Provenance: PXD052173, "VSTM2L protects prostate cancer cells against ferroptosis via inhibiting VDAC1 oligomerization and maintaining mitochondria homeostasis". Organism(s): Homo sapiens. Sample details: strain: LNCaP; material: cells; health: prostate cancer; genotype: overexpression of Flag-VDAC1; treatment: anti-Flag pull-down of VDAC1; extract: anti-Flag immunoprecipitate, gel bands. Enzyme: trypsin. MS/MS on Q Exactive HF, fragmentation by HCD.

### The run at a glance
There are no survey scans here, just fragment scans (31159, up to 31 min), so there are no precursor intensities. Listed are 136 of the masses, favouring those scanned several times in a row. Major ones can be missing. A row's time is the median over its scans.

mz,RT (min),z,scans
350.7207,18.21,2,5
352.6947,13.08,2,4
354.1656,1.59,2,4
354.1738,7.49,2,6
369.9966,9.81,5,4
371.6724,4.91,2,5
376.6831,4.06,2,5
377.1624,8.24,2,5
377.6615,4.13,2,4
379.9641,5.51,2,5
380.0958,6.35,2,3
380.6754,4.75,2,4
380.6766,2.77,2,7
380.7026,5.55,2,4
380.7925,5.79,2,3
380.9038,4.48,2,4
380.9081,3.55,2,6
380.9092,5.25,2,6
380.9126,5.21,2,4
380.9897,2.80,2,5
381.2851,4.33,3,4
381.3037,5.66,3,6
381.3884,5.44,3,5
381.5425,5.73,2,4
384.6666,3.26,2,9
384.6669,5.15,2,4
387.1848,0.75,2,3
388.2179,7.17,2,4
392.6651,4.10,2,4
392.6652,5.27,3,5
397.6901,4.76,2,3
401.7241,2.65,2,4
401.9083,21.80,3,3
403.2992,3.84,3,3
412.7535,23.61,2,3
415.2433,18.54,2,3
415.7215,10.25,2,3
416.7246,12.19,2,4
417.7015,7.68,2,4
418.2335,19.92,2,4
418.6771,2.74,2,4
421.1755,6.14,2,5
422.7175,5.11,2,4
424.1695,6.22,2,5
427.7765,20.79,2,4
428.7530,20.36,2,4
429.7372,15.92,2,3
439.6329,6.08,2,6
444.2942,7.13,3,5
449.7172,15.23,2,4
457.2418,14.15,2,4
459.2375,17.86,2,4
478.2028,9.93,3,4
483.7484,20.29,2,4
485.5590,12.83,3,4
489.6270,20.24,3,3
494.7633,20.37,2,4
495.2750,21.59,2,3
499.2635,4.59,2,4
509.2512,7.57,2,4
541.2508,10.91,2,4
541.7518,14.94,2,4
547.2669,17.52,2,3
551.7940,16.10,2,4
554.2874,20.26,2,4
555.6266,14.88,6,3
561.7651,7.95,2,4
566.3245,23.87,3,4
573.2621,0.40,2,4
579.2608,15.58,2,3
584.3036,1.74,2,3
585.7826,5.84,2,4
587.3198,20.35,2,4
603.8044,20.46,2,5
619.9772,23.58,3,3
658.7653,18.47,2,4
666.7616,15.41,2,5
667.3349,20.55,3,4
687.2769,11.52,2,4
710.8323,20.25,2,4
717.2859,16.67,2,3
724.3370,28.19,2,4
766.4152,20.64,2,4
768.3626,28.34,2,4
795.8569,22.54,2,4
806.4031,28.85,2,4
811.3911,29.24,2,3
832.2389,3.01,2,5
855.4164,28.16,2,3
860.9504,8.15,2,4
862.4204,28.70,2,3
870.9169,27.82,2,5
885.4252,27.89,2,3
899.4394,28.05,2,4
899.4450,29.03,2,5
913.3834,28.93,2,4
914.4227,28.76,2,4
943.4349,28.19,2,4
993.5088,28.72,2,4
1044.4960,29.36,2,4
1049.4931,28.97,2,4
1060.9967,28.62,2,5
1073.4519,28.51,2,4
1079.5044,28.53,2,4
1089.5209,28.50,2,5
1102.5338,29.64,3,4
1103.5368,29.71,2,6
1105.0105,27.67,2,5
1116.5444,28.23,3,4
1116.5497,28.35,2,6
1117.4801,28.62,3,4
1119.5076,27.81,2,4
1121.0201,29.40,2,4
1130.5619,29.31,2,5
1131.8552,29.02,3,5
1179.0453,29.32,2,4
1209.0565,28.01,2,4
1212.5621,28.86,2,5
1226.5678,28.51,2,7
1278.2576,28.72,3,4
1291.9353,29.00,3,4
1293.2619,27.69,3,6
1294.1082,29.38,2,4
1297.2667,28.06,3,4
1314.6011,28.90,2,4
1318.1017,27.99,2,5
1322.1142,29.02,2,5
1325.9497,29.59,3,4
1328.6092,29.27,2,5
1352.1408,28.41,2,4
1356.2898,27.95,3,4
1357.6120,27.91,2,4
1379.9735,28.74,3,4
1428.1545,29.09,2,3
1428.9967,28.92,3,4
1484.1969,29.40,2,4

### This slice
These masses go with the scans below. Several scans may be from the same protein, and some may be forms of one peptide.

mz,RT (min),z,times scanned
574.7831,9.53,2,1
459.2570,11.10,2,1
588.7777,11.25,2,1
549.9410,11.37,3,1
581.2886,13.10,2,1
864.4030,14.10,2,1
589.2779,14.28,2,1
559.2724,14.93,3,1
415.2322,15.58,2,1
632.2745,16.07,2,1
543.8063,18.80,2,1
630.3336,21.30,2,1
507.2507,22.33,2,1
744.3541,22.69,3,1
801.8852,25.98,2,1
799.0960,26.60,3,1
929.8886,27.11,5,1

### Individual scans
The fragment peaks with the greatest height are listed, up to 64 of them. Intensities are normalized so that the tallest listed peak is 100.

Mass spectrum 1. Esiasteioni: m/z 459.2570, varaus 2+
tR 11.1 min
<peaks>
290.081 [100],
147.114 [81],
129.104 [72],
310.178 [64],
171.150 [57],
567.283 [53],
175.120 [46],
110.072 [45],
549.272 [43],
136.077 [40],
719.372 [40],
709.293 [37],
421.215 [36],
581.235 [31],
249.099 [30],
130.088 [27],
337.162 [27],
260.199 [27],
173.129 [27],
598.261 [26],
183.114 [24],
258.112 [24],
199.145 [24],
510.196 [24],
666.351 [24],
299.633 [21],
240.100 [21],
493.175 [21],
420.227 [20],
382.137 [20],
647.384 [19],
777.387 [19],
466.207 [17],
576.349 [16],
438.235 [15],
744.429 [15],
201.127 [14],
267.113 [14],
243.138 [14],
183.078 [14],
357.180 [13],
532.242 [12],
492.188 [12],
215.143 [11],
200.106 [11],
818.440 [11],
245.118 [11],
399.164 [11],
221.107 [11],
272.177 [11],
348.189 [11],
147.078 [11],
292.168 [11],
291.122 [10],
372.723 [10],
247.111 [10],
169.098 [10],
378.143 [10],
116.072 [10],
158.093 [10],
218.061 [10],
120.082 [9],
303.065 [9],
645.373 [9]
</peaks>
Annotated peaks: 129.104 y1-H2O | 130.088 y1-NH3 | 147.114 y1 | 348.189 y3
Putative IDs:
1. KERGVSNK: 40%
2. VVGESIWK: 5%
Another sequence also explains some of the peaks.
Likely co-fragmented peptide: AQHEDQVEQYK (3+, m/z 458.88): 310.178 y2 | 337.162 b3 | 438.235 y3 | 466.207 b4 | 581.235 b5 | 709.293 b6

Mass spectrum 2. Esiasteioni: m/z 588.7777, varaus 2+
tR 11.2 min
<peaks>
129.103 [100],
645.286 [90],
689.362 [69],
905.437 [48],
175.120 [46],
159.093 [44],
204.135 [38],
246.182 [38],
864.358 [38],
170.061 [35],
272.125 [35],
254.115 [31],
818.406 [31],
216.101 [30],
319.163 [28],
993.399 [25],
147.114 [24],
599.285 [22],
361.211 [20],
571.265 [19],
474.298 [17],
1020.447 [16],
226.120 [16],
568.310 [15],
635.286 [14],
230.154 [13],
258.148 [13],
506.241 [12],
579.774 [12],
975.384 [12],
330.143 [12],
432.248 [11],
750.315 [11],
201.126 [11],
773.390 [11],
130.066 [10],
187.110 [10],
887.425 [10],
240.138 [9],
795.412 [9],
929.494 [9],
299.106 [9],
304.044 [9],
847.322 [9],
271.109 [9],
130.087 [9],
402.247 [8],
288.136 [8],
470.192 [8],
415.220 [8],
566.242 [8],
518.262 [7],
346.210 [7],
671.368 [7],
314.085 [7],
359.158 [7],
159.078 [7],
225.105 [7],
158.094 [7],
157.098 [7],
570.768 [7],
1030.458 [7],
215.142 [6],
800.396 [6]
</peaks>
Annotated peaks: 129.103 a1 | 157.098 b1 | 158.094 y1-NH3 | 175.120 y1 | 254.115 b2-H2O | 272.125 b2 | 359.158 b3 | 402.247 y3 | 470.192 b4-H2O | 579.774 precursor-H2O^2+ | 689.362 y6 | 800.396 y7-H2O | 818.406 y7 | 887.425 y8-H2O | 905.437 y8
Putative IDs:
1. [Formyl]-KDSETGENIR: 60%
2. K[Formyl]DSETGENIR: 15%
Too few site-determining ions to place the modification firmly.

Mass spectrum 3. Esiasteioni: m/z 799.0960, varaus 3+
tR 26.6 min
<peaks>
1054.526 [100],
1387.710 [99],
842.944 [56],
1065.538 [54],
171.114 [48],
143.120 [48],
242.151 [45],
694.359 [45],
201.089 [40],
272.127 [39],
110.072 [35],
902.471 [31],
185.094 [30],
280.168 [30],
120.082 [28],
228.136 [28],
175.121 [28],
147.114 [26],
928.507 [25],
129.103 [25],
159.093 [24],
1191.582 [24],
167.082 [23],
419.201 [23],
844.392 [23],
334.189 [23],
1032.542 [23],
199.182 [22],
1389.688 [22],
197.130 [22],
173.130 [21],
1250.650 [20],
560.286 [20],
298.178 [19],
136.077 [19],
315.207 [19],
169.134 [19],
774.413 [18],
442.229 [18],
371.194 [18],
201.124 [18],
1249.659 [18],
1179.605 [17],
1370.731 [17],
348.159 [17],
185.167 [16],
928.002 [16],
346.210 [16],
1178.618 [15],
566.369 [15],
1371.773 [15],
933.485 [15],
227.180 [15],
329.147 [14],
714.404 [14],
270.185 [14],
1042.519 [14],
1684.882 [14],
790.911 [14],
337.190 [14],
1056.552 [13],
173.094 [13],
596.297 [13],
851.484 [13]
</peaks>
Annotated peaks: 110.072 imm. H | 129.103 y1-H2O | 136.077 imm. Y | 143.120 a2 | 147.114 y1 | 167.082 int. PS-H2O | 169.134 int. PV-CO | 171.114 b2 | 173.094 int. AE-CO | 173.130 int. SI-CO | 185.094 int. PS | 197.130 int. PV | 201.089 int. AE | 201.124 int. SI | 228.136 int. AVG | 242.151 b3 | 270.185 int. VGL | 272.127 int. AEA | 280.168 int. LPS-H2O | 298.178 int. LPS | 334.189 int. PVH | 346.210 y3 | 371.194 b4 | 442.229 b5 | 596.297 y10^2+ | 694.359 y12^2+ | 842.944 y15^2+ | 844.392 y7 | 928.002 y17^2+ | 928.507 y17^2+ iso1 | 1054.526 y9 | 1191.582 y10 | 1387.710 y12 | 1684.882 y15
Putative IDs:
1. GIAEAVGLPSIPVHPIGYYDAQK: 99%

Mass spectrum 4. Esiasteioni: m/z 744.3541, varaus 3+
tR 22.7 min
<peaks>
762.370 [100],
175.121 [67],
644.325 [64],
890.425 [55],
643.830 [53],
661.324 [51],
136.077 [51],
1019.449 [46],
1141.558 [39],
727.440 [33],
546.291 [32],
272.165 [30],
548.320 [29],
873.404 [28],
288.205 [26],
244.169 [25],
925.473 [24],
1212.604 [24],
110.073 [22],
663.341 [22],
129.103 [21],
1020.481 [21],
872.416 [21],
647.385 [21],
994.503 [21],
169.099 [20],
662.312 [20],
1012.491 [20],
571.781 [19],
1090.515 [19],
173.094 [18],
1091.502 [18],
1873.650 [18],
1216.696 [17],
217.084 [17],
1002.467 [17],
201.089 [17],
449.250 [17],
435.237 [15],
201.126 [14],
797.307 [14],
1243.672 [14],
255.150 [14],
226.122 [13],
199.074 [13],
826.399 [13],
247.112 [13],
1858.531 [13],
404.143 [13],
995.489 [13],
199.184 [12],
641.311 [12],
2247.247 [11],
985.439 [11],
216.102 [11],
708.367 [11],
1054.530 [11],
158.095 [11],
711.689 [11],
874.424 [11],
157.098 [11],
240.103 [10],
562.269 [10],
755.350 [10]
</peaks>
Annotated peaks: 110.073 imm. H | 136.077 imm. Y | 158.095 y1-NH3 | 173.094 int. EA-CO | 175.121 y1 | 199.074 int. SE-H2O | 201.089 int. EA | 217.084 int. SE | 288.205 y2 | 435.237 b4 | 449.250 int. PTHI | 546.291 y4 | 548.320 b5 | 562.269 b10-H2O^2+ | 647.385 b6 | 661.324 y5 | 662.312 b12-H2O^2+ | 762.370 y6 | 872.416 y7-H2O | 873.404 y7-NH3 | 890.425 y7 | 925.473 b8 | 994.503 b9-H2O | 1012.491 b9 | 1019.449 y8 | 1020.481 b18-NH3^2+ | 1090.515 y9 | 1141.558 b10 | 1212.604 b11
Putative IDs:
1. VPTHIVDYSEAEQTDEELR: 99%

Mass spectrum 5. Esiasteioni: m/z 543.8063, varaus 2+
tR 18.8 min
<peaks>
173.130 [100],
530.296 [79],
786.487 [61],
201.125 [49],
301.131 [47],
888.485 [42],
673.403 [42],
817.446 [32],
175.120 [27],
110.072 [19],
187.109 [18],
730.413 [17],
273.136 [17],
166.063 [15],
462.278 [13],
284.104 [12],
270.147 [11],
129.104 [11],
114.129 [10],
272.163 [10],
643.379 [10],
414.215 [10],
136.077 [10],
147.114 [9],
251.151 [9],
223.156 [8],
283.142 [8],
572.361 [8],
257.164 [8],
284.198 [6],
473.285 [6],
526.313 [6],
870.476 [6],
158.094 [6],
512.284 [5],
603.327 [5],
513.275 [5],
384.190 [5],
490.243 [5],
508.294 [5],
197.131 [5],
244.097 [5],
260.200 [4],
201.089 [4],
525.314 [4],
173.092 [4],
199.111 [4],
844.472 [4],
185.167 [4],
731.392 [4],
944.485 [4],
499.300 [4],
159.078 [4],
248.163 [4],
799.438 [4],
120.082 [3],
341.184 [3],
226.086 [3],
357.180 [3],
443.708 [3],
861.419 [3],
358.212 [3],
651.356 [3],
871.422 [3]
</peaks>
Annotated peaks: 110.072 imm. H | 136.077 imm. Y | 158.094 y1-NH3 | 175.120 y1 | 257.164 y2-NH3 | 272.163 int. TVA | 273.136 a2 | 301.131 b2 | 414.215 b3 | 462.278 y8^2+ | 473.285 y4 | 673.403 y6 | 786.487 y7
Putative IDs:
1. YHLTVAQVR: 99%

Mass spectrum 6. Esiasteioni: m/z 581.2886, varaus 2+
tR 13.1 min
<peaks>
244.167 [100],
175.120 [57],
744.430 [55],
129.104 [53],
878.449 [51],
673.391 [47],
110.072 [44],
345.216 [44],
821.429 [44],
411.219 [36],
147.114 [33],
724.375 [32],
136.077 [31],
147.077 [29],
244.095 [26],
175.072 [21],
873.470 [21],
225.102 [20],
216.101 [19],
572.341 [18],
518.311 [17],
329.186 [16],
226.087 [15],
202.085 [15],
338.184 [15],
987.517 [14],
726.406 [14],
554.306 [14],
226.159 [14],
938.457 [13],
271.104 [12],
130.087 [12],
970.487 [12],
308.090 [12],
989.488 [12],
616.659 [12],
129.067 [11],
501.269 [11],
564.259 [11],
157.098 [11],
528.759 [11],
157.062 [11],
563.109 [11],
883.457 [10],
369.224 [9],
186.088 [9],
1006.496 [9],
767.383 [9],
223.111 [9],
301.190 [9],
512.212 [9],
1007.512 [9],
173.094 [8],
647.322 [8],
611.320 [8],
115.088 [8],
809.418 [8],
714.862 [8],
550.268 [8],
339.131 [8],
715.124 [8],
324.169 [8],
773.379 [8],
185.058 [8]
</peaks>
Annotated peaks: 129.104 y1-H2O | 130.087 y1-NH3 | 147.077 a2 | 147.114 y1 | 157.062 b2-H2O | 175.072 b2 | 244.167 y2 | 271.104 b3-H2O | 329.186 int. TNI | 345.216 y3 | 572.341 y5 | 673.391 y6 | 744.430 y7 | 873.470 y8 | 970.487 y9-NH3 | 987.517 y9
Putative IDs:
1. SSNEATNITPK: 99%

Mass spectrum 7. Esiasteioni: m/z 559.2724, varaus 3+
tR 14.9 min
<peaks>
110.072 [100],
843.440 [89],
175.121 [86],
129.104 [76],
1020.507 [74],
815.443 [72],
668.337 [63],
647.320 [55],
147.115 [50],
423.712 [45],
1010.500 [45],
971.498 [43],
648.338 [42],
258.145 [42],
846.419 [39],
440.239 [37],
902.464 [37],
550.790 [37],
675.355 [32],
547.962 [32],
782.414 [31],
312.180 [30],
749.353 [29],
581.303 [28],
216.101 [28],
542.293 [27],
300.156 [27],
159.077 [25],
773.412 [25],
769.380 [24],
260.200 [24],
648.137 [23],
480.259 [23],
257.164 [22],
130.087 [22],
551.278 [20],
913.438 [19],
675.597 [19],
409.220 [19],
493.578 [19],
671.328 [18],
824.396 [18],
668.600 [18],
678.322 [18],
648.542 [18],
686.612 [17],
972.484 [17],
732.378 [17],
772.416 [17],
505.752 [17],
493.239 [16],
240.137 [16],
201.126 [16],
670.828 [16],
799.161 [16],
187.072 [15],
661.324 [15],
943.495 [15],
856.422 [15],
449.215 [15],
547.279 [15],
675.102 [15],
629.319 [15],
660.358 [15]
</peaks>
Annotated peaks: 110.072 imm. H | 175.121 y1 | 409.220 y3 | 480.259 y4 | 493.239 y14^3+ | 493.578 y14^3+ iso1 | 505.752 y10^2+ | 581.303 y5 | 668.337 y6 | 670.828 y13^2+ | 671.328 y13^2+ iso1 | 769.380 y7 | 856.422 y8 | 913.438 y9 | 1010.500 y10
Putative IDs:
1. [Formyl]-VAHSDKPGSTSTASFR: 80%

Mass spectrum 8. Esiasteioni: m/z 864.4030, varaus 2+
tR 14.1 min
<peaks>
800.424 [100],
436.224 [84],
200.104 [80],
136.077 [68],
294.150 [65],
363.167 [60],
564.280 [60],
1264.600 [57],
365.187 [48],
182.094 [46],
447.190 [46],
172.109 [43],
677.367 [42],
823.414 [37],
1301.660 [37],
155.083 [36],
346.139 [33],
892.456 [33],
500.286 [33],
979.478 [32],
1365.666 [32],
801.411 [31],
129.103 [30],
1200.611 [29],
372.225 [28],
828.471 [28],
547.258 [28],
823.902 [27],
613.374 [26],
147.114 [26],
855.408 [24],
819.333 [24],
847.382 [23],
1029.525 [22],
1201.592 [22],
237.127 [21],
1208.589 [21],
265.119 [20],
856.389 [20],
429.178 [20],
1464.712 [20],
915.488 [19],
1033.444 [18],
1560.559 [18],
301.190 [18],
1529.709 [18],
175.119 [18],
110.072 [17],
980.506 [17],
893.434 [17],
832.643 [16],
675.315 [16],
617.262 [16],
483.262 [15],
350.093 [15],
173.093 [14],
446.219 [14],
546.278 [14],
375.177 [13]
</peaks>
Annotated peaks: 129.103 y1-H2O | 136.077 imm. Y | 147.114 y1 | 172.109 a2 | 182.094 b2-H2O | 200.104 b2 | 265.119 int. YT | 294.150 y2 | 301.190 y3-CH4SO | 346.139 b3-NH3 | 363.167 b3 | 365.187 y3 | 372.225 y4-CH4SO | 436.224 y4 | 447.190 b4-NH3 | 500.286 y5-CH4SO | 547.258 y10^2+ | 564.280 y5 | 617.262 b6-H2O | 677.367 y6 | 819.333 b8-NH3 | 855.408 precursor-H2O^2+ | 892.456 y8 | 915.488 y9-CH4SO | 979.478 y9 | 1033.444 b10-H2O | 1264.600 y12 | 1365.666 y13 | 1464.712 y14-CH4SO
Putative IDs:
1. QAYTGNNSSQIQAAM[Oxidation]K: 99%

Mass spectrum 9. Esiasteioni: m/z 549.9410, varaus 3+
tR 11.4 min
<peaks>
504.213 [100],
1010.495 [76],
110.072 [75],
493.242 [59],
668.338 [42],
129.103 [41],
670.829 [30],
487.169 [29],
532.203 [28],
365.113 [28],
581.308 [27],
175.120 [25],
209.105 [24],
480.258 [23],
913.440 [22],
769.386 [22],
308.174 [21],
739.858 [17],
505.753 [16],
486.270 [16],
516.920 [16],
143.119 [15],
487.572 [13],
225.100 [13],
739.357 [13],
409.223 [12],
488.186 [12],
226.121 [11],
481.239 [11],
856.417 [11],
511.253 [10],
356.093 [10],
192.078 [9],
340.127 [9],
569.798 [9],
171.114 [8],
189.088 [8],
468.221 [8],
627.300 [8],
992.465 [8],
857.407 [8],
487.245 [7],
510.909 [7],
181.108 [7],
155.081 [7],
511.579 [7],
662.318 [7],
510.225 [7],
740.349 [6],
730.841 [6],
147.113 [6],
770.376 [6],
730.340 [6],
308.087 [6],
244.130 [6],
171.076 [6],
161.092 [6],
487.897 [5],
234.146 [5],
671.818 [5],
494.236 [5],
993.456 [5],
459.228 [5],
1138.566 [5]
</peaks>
Annotated peaks: 110.072 imm. H | 143.119 a2 | 155.081 int. PG | 161.092 int. ST-CO | 171.076 int. ST-H2O | 171.114 b2 | 175.120 y1 | 181.108 int. AH-CO | 189.088 int. ST | 209.105 int. AH | 225.100 int. HS | 244.130 int. DK | 308.174 b3 | 340.127 int. HSD | 409.223 y3 | 468.221 int. HSDK | 480.258 y4 | 493.242 y14^3+ | 505.753 y10^2+ | 510.225 b5 | 516.920 y15^3+ | 569.798 y11^2+ | 581.308 y5 | 662.318 y13-NH3^2+ | 668.338 y6 | 670.829 y13^2+ | 730.841 y14-NH3^2+ | 739.357 y14^2+ | 739.858 y14^2+ iso1 | 769.386 y7 | 856.417 y8 | 913.440 y9 | 993.456 y10-NH3 | 1010.495 y10
Putative IDs:
1. VAHSDKPGSTSTASFR: 99%

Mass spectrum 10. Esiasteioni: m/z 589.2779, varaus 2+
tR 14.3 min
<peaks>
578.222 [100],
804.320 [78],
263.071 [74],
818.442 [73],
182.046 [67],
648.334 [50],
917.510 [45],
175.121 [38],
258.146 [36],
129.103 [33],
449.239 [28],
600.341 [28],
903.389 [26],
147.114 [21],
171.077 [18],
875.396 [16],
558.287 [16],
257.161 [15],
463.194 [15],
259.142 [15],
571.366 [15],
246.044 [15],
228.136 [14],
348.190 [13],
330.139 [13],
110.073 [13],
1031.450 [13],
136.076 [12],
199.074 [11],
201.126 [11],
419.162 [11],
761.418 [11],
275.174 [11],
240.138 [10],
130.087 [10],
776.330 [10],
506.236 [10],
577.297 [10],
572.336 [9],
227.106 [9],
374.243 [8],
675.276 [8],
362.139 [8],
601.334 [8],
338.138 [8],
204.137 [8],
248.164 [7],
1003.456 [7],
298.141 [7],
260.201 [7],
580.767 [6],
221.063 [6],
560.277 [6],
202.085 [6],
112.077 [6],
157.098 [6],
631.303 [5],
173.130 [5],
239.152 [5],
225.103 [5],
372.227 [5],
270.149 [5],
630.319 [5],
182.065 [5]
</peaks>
Annotated peaks: 129.103 y1-H2O | 130.087 y1-NH3 | 136.076 imm. Y | 147.114 y1 | 257.161 y2-H2O | 258.146 y2-NH3 | 275.174 y2 | 338.138 b5^2+ | 374.243 y3 | 463.194 b3 | 578.222 b4 | 580.767 precursor-NH3^2+ | 600.341 y5 | 675.276 b5 | 776.330 a6 | 804.320 b6 | 875.396 a7 | 903.389 b7 | 1003.456 a8 | 1031.450 b8
Putative IDs:
1. [Formyl]-RYDDPEVQK: 60%

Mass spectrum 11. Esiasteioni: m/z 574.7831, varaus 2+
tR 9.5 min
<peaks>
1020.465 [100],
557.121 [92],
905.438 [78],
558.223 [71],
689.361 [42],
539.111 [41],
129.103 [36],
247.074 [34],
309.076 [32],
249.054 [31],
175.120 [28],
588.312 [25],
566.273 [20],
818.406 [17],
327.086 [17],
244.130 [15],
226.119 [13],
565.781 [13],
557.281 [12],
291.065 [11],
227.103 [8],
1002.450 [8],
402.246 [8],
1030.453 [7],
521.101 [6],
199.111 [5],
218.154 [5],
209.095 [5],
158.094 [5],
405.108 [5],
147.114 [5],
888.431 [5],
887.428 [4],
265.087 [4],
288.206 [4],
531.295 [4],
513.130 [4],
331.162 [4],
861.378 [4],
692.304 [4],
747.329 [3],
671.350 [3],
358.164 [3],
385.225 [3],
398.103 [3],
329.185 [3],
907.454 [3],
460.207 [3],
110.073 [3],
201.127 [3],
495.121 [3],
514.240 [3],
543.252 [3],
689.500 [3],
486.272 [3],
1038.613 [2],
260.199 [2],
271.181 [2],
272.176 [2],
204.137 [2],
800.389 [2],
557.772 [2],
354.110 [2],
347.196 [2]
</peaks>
Annotated peaks: 158.094 y1-NH3 | 175.120 y1 | 226.119 b2-H2O | 227.103 b2-NH3 | 244.130 b2 | 271.181 y2-NH3 | 288.206 y2 | 331.162 b3 | 385.225 y3-NH3 | 402.246 y3 | 460.207 b4 | 531.295 y4 | 565.781 precursor-H2O^2+ | 566.273 precursor-NH3^2+ | 588.312 y5 | 671.350 y6-H2O | 689.361 y6 | 747.329 b7 | 800.389 y7-H2O | 818.406 y7 | 887.428 y8-H2O | 888.431 y8-H2O iso1 | 905.438 y8 | 1002.450 y9-H2O | 1020.465 y9
Putative IDs:
1. KDSETGENIR: 99%

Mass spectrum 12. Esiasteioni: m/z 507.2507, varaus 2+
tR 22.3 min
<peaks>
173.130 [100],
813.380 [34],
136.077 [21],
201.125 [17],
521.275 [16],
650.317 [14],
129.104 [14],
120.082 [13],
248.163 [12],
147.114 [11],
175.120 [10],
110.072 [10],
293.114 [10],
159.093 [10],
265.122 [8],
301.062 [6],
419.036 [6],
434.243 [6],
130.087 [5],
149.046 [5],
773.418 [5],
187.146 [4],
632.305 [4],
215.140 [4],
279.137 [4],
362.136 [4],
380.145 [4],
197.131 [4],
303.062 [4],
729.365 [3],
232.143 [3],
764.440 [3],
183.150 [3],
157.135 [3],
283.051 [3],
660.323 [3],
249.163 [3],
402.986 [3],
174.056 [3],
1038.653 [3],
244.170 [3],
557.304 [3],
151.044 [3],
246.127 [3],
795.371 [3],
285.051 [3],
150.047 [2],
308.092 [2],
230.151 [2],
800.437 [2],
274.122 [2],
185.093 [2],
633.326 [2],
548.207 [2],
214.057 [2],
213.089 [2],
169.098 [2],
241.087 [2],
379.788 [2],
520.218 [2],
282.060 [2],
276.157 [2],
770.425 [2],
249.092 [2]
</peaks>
Annotated peaks: 129.104 y1-H2O | 130.087 y1-NH3 | 136.077 imm. Y | 147.114 y1 | 159.093 imm. W | 173.130 a2 | 201.125 b2 | 230.151 y2-H2O | 246.127 int. SW-CO | 248.163 y2 | 265.122 int. YE-CO | 274.122 int. SW | 293.114 int. YE | 362.136 int. YES-H2O | 380.145 int. YES | 434.243 y3 | 521.275 y4 | 632.305 y5-H2O | 650.317 y5 | 795.371 y6-H2O | 813.380 y6
Putative IDs:
1. SLYESWTK: 99%

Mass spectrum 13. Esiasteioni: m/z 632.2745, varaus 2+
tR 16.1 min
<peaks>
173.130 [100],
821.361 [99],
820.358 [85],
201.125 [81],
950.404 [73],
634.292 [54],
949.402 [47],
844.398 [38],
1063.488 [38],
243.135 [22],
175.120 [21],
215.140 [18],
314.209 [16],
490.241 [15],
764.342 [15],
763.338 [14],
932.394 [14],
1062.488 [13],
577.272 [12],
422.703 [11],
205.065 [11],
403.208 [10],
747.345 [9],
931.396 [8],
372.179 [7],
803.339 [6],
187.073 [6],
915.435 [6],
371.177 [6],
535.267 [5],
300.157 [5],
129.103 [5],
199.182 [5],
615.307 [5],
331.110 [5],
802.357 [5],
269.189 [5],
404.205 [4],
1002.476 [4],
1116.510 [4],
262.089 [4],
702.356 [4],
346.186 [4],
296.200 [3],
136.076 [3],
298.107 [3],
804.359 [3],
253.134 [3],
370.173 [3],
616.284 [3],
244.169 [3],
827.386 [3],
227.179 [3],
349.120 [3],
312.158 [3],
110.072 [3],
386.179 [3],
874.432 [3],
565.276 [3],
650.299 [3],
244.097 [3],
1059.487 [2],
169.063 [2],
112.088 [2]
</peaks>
Annotated peaks: 112.088 imm. R-NH3 | 175.120 y1 | 205.065 b2 | 262.089 b3 | 331.110 b4-H2O | 349.120 b4 | 422.703 y7^2+ | 535.267 y4 | 650.299 y5 | 747.345 y6 | 844.398 y7 | 915.435 y8 | 1002.476 y9 | 1059.487 y10 | 1116.510 y11
Putative IDs:
1. M[Oxidation]GGSAPPDSSWR: 90%
Likely co-fragmented peptide: SLLEGEGSSGGGGR (2+, m/z 631.80): 201.125 b2 | 314.209 b3 | 346.186 y4 | 403.208 y5 | 490.241 y6 | 577.272 y7 | 634.292 y8 | 763.338 y9 | 820.358 y10 | 949.402 y11 | 1062.488 y12

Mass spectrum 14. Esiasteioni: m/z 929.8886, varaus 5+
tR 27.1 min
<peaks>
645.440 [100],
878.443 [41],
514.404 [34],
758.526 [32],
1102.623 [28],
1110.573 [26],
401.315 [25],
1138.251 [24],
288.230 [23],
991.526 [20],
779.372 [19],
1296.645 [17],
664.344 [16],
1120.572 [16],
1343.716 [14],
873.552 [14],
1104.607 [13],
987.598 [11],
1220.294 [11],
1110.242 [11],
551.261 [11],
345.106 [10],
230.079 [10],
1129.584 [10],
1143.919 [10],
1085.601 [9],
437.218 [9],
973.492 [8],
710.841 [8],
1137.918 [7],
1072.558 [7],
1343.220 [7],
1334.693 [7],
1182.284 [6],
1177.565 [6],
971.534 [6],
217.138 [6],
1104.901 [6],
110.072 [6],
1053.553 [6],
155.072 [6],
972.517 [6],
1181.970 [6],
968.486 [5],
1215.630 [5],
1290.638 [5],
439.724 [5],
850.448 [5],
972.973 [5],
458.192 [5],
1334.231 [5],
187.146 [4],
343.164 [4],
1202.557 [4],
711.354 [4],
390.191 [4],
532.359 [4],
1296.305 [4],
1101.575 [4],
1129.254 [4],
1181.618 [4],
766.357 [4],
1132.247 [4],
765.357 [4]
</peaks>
Annotated peaks: nothing assigned
Putative IDs: no reliable match

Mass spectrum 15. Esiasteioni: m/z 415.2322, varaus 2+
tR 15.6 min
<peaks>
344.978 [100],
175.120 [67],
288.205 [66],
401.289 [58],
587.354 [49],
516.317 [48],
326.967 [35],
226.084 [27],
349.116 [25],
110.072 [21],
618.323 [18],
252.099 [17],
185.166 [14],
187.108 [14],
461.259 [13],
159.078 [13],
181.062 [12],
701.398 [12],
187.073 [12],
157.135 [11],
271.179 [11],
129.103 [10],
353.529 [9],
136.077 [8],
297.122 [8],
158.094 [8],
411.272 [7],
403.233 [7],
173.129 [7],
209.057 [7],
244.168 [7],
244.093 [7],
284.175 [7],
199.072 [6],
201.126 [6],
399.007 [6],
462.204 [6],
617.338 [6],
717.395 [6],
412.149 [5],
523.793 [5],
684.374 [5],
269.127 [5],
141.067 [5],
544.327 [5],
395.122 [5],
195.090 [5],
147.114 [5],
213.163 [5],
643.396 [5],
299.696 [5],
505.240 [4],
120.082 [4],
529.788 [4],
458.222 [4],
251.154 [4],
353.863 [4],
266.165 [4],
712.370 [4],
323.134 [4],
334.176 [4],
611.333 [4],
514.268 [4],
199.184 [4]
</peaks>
Annotated peaks: 158.094 y1-NH3 | 175.120 y1 | 271.179 y2-NH3 | 288.205 y2 | 401.289 y3 | 412.149 b4-NH3 | 684.374 y6-NH3 | 701.398 y6
Putative IDs:
1. QENGILR: 60%

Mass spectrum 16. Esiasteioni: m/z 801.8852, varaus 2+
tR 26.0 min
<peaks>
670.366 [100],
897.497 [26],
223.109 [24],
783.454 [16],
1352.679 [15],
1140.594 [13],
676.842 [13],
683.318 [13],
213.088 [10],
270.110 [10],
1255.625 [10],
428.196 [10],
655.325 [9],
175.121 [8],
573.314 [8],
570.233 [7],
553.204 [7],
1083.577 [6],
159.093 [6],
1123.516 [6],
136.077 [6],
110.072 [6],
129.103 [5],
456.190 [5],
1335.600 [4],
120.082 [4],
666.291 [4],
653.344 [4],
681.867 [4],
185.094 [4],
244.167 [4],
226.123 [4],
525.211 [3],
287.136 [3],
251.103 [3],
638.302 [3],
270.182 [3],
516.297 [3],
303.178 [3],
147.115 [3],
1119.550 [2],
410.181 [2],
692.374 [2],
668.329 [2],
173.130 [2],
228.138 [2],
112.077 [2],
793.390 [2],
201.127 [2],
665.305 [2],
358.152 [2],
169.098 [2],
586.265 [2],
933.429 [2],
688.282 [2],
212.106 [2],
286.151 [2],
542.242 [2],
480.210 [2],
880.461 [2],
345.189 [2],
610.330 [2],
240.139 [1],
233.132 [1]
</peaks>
Annotated peaks: 136.077 imm. Y | 159.093 imm. W | 175.121 y1 | 185.094 int. PD-CO | 212.106 int. PGG | 213.088 int. PD | 223.109 a2 | 251.103 b2 | 270.110 int. PDG | 286.151 y2-NH3 | 303.178 y2 | 358.152 int. GWN | 456.190 int. PDGW | 516.297 y5 | 570.233 int. PDGWN | 573.314 y6 | 653.344 y7-NH3 | 668.329 y13-NH3^2+ | 670.366 y7 | 676.842 y13^2+ | 683.318 int. PDGWNL | 688.282 b6-H2O | 783.454 y8 | 880.461 y9-NH3 | 897.497 y9 | 1083.577 y10 | 1140.594 y11 | 1255.625 y12 | 1352.679 y13
Putative IDs:
1. SYPDGWNLPGGGVQR: 99%

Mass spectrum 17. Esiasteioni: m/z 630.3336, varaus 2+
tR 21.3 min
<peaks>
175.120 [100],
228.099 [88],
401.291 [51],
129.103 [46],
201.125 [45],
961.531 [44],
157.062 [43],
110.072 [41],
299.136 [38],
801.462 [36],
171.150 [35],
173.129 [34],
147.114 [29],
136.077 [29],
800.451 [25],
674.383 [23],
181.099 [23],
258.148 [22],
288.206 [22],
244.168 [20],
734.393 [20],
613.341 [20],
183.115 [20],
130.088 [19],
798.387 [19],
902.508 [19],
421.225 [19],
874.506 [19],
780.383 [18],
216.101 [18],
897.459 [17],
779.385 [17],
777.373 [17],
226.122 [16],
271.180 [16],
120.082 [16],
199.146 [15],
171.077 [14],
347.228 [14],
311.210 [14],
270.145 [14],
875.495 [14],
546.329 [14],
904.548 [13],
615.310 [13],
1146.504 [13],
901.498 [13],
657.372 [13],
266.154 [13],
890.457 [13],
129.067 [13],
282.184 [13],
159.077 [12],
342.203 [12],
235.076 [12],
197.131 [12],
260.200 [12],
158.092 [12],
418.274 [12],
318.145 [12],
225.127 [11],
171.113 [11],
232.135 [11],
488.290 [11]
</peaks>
Annotated peaks: 129.067 a1 | 129.103 y1-H2O | 130.088 y1-NH3 | 147.114 y1 | 157.062 b1 | 228.099 b2 | 260.200 y2 | 299.136 b3 | 347.228 y3 | 418.274 y4 | 546.329 y5 | 657.372 y6-NH3 | 674.383 y6 | 874.506 y8 | 961.531 y9
Putative IDs:
1. [Formyl]-QAASSLQQASLK: 90%

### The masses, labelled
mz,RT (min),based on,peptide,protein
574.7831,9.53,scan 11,KDSETGENIR,HSPA9
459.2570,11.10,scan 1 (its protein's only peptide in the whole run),KERGVSNK (only a guess),"PDZD9, if the peptide is right (rests on one peptide)"
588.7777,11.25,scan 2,[Formyl]-KDSETGENIR (uncertain),"HSPA9, if the peptide is right"
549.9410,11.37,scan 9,VAHSDKPGSTSTASFR,VAPA
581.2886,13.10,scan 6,SSNEATNITPK,FOLH1
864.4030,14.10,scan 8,QAYTGNNSSQIQAAM[Oxidation]K,TOMM70
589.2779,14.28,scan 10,[Formyl]-RYDDPEVQK (uncertain),"HSPA9, if the peptide is right"
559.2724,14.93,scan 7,[Formyl]-VAHSDKPGSTSTASFR (uncertain),"VAPA, if the peptide is right"
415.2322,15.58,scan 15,QENGILR (uncertain),-
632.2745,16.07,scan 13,M[Oxidation]GGSAPPDSSWR,FOLH1 (or a close relative)
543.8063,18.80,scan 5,YHLTVAQVR,FOLH1 (or a close relative)
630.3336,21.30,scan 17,[Formyl]-QAASSLQQASLK,HSPA9
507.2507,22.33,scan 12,SLYESWTK,FOLH1 (or a close relative)
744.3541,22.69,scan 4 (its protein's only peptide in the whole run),VPTHIVDYSEAEQTDEELR,RHOT2 (rests on one peptide)
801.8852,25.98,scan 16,SYPDGWNLPGGGVQR,FOLH1
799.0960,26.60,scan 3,GIAEAVGLPSIPVHPIGYYDAQK,FOLH1
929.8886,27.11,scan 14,no label,-

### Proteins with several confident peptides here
- Scans 3, 5, 6, 12, 13 and 16: 6 peptides of Glutamate carboxypeptidase 2 (FOLH1, Q04609). These scans cover residues 45-55, 241-255, 282-304, 309-320, 492-499 and 572-580 of its 750 residues. 3 of the peptides could also come from a close relative.
- Scans 11 and 17: 2 peptides of Stress-70 protein, mitochondrial (HSPA9, P38646). These scans cover residues 625-646 of its 679 residues. Scans 2 and 10 may belong here too.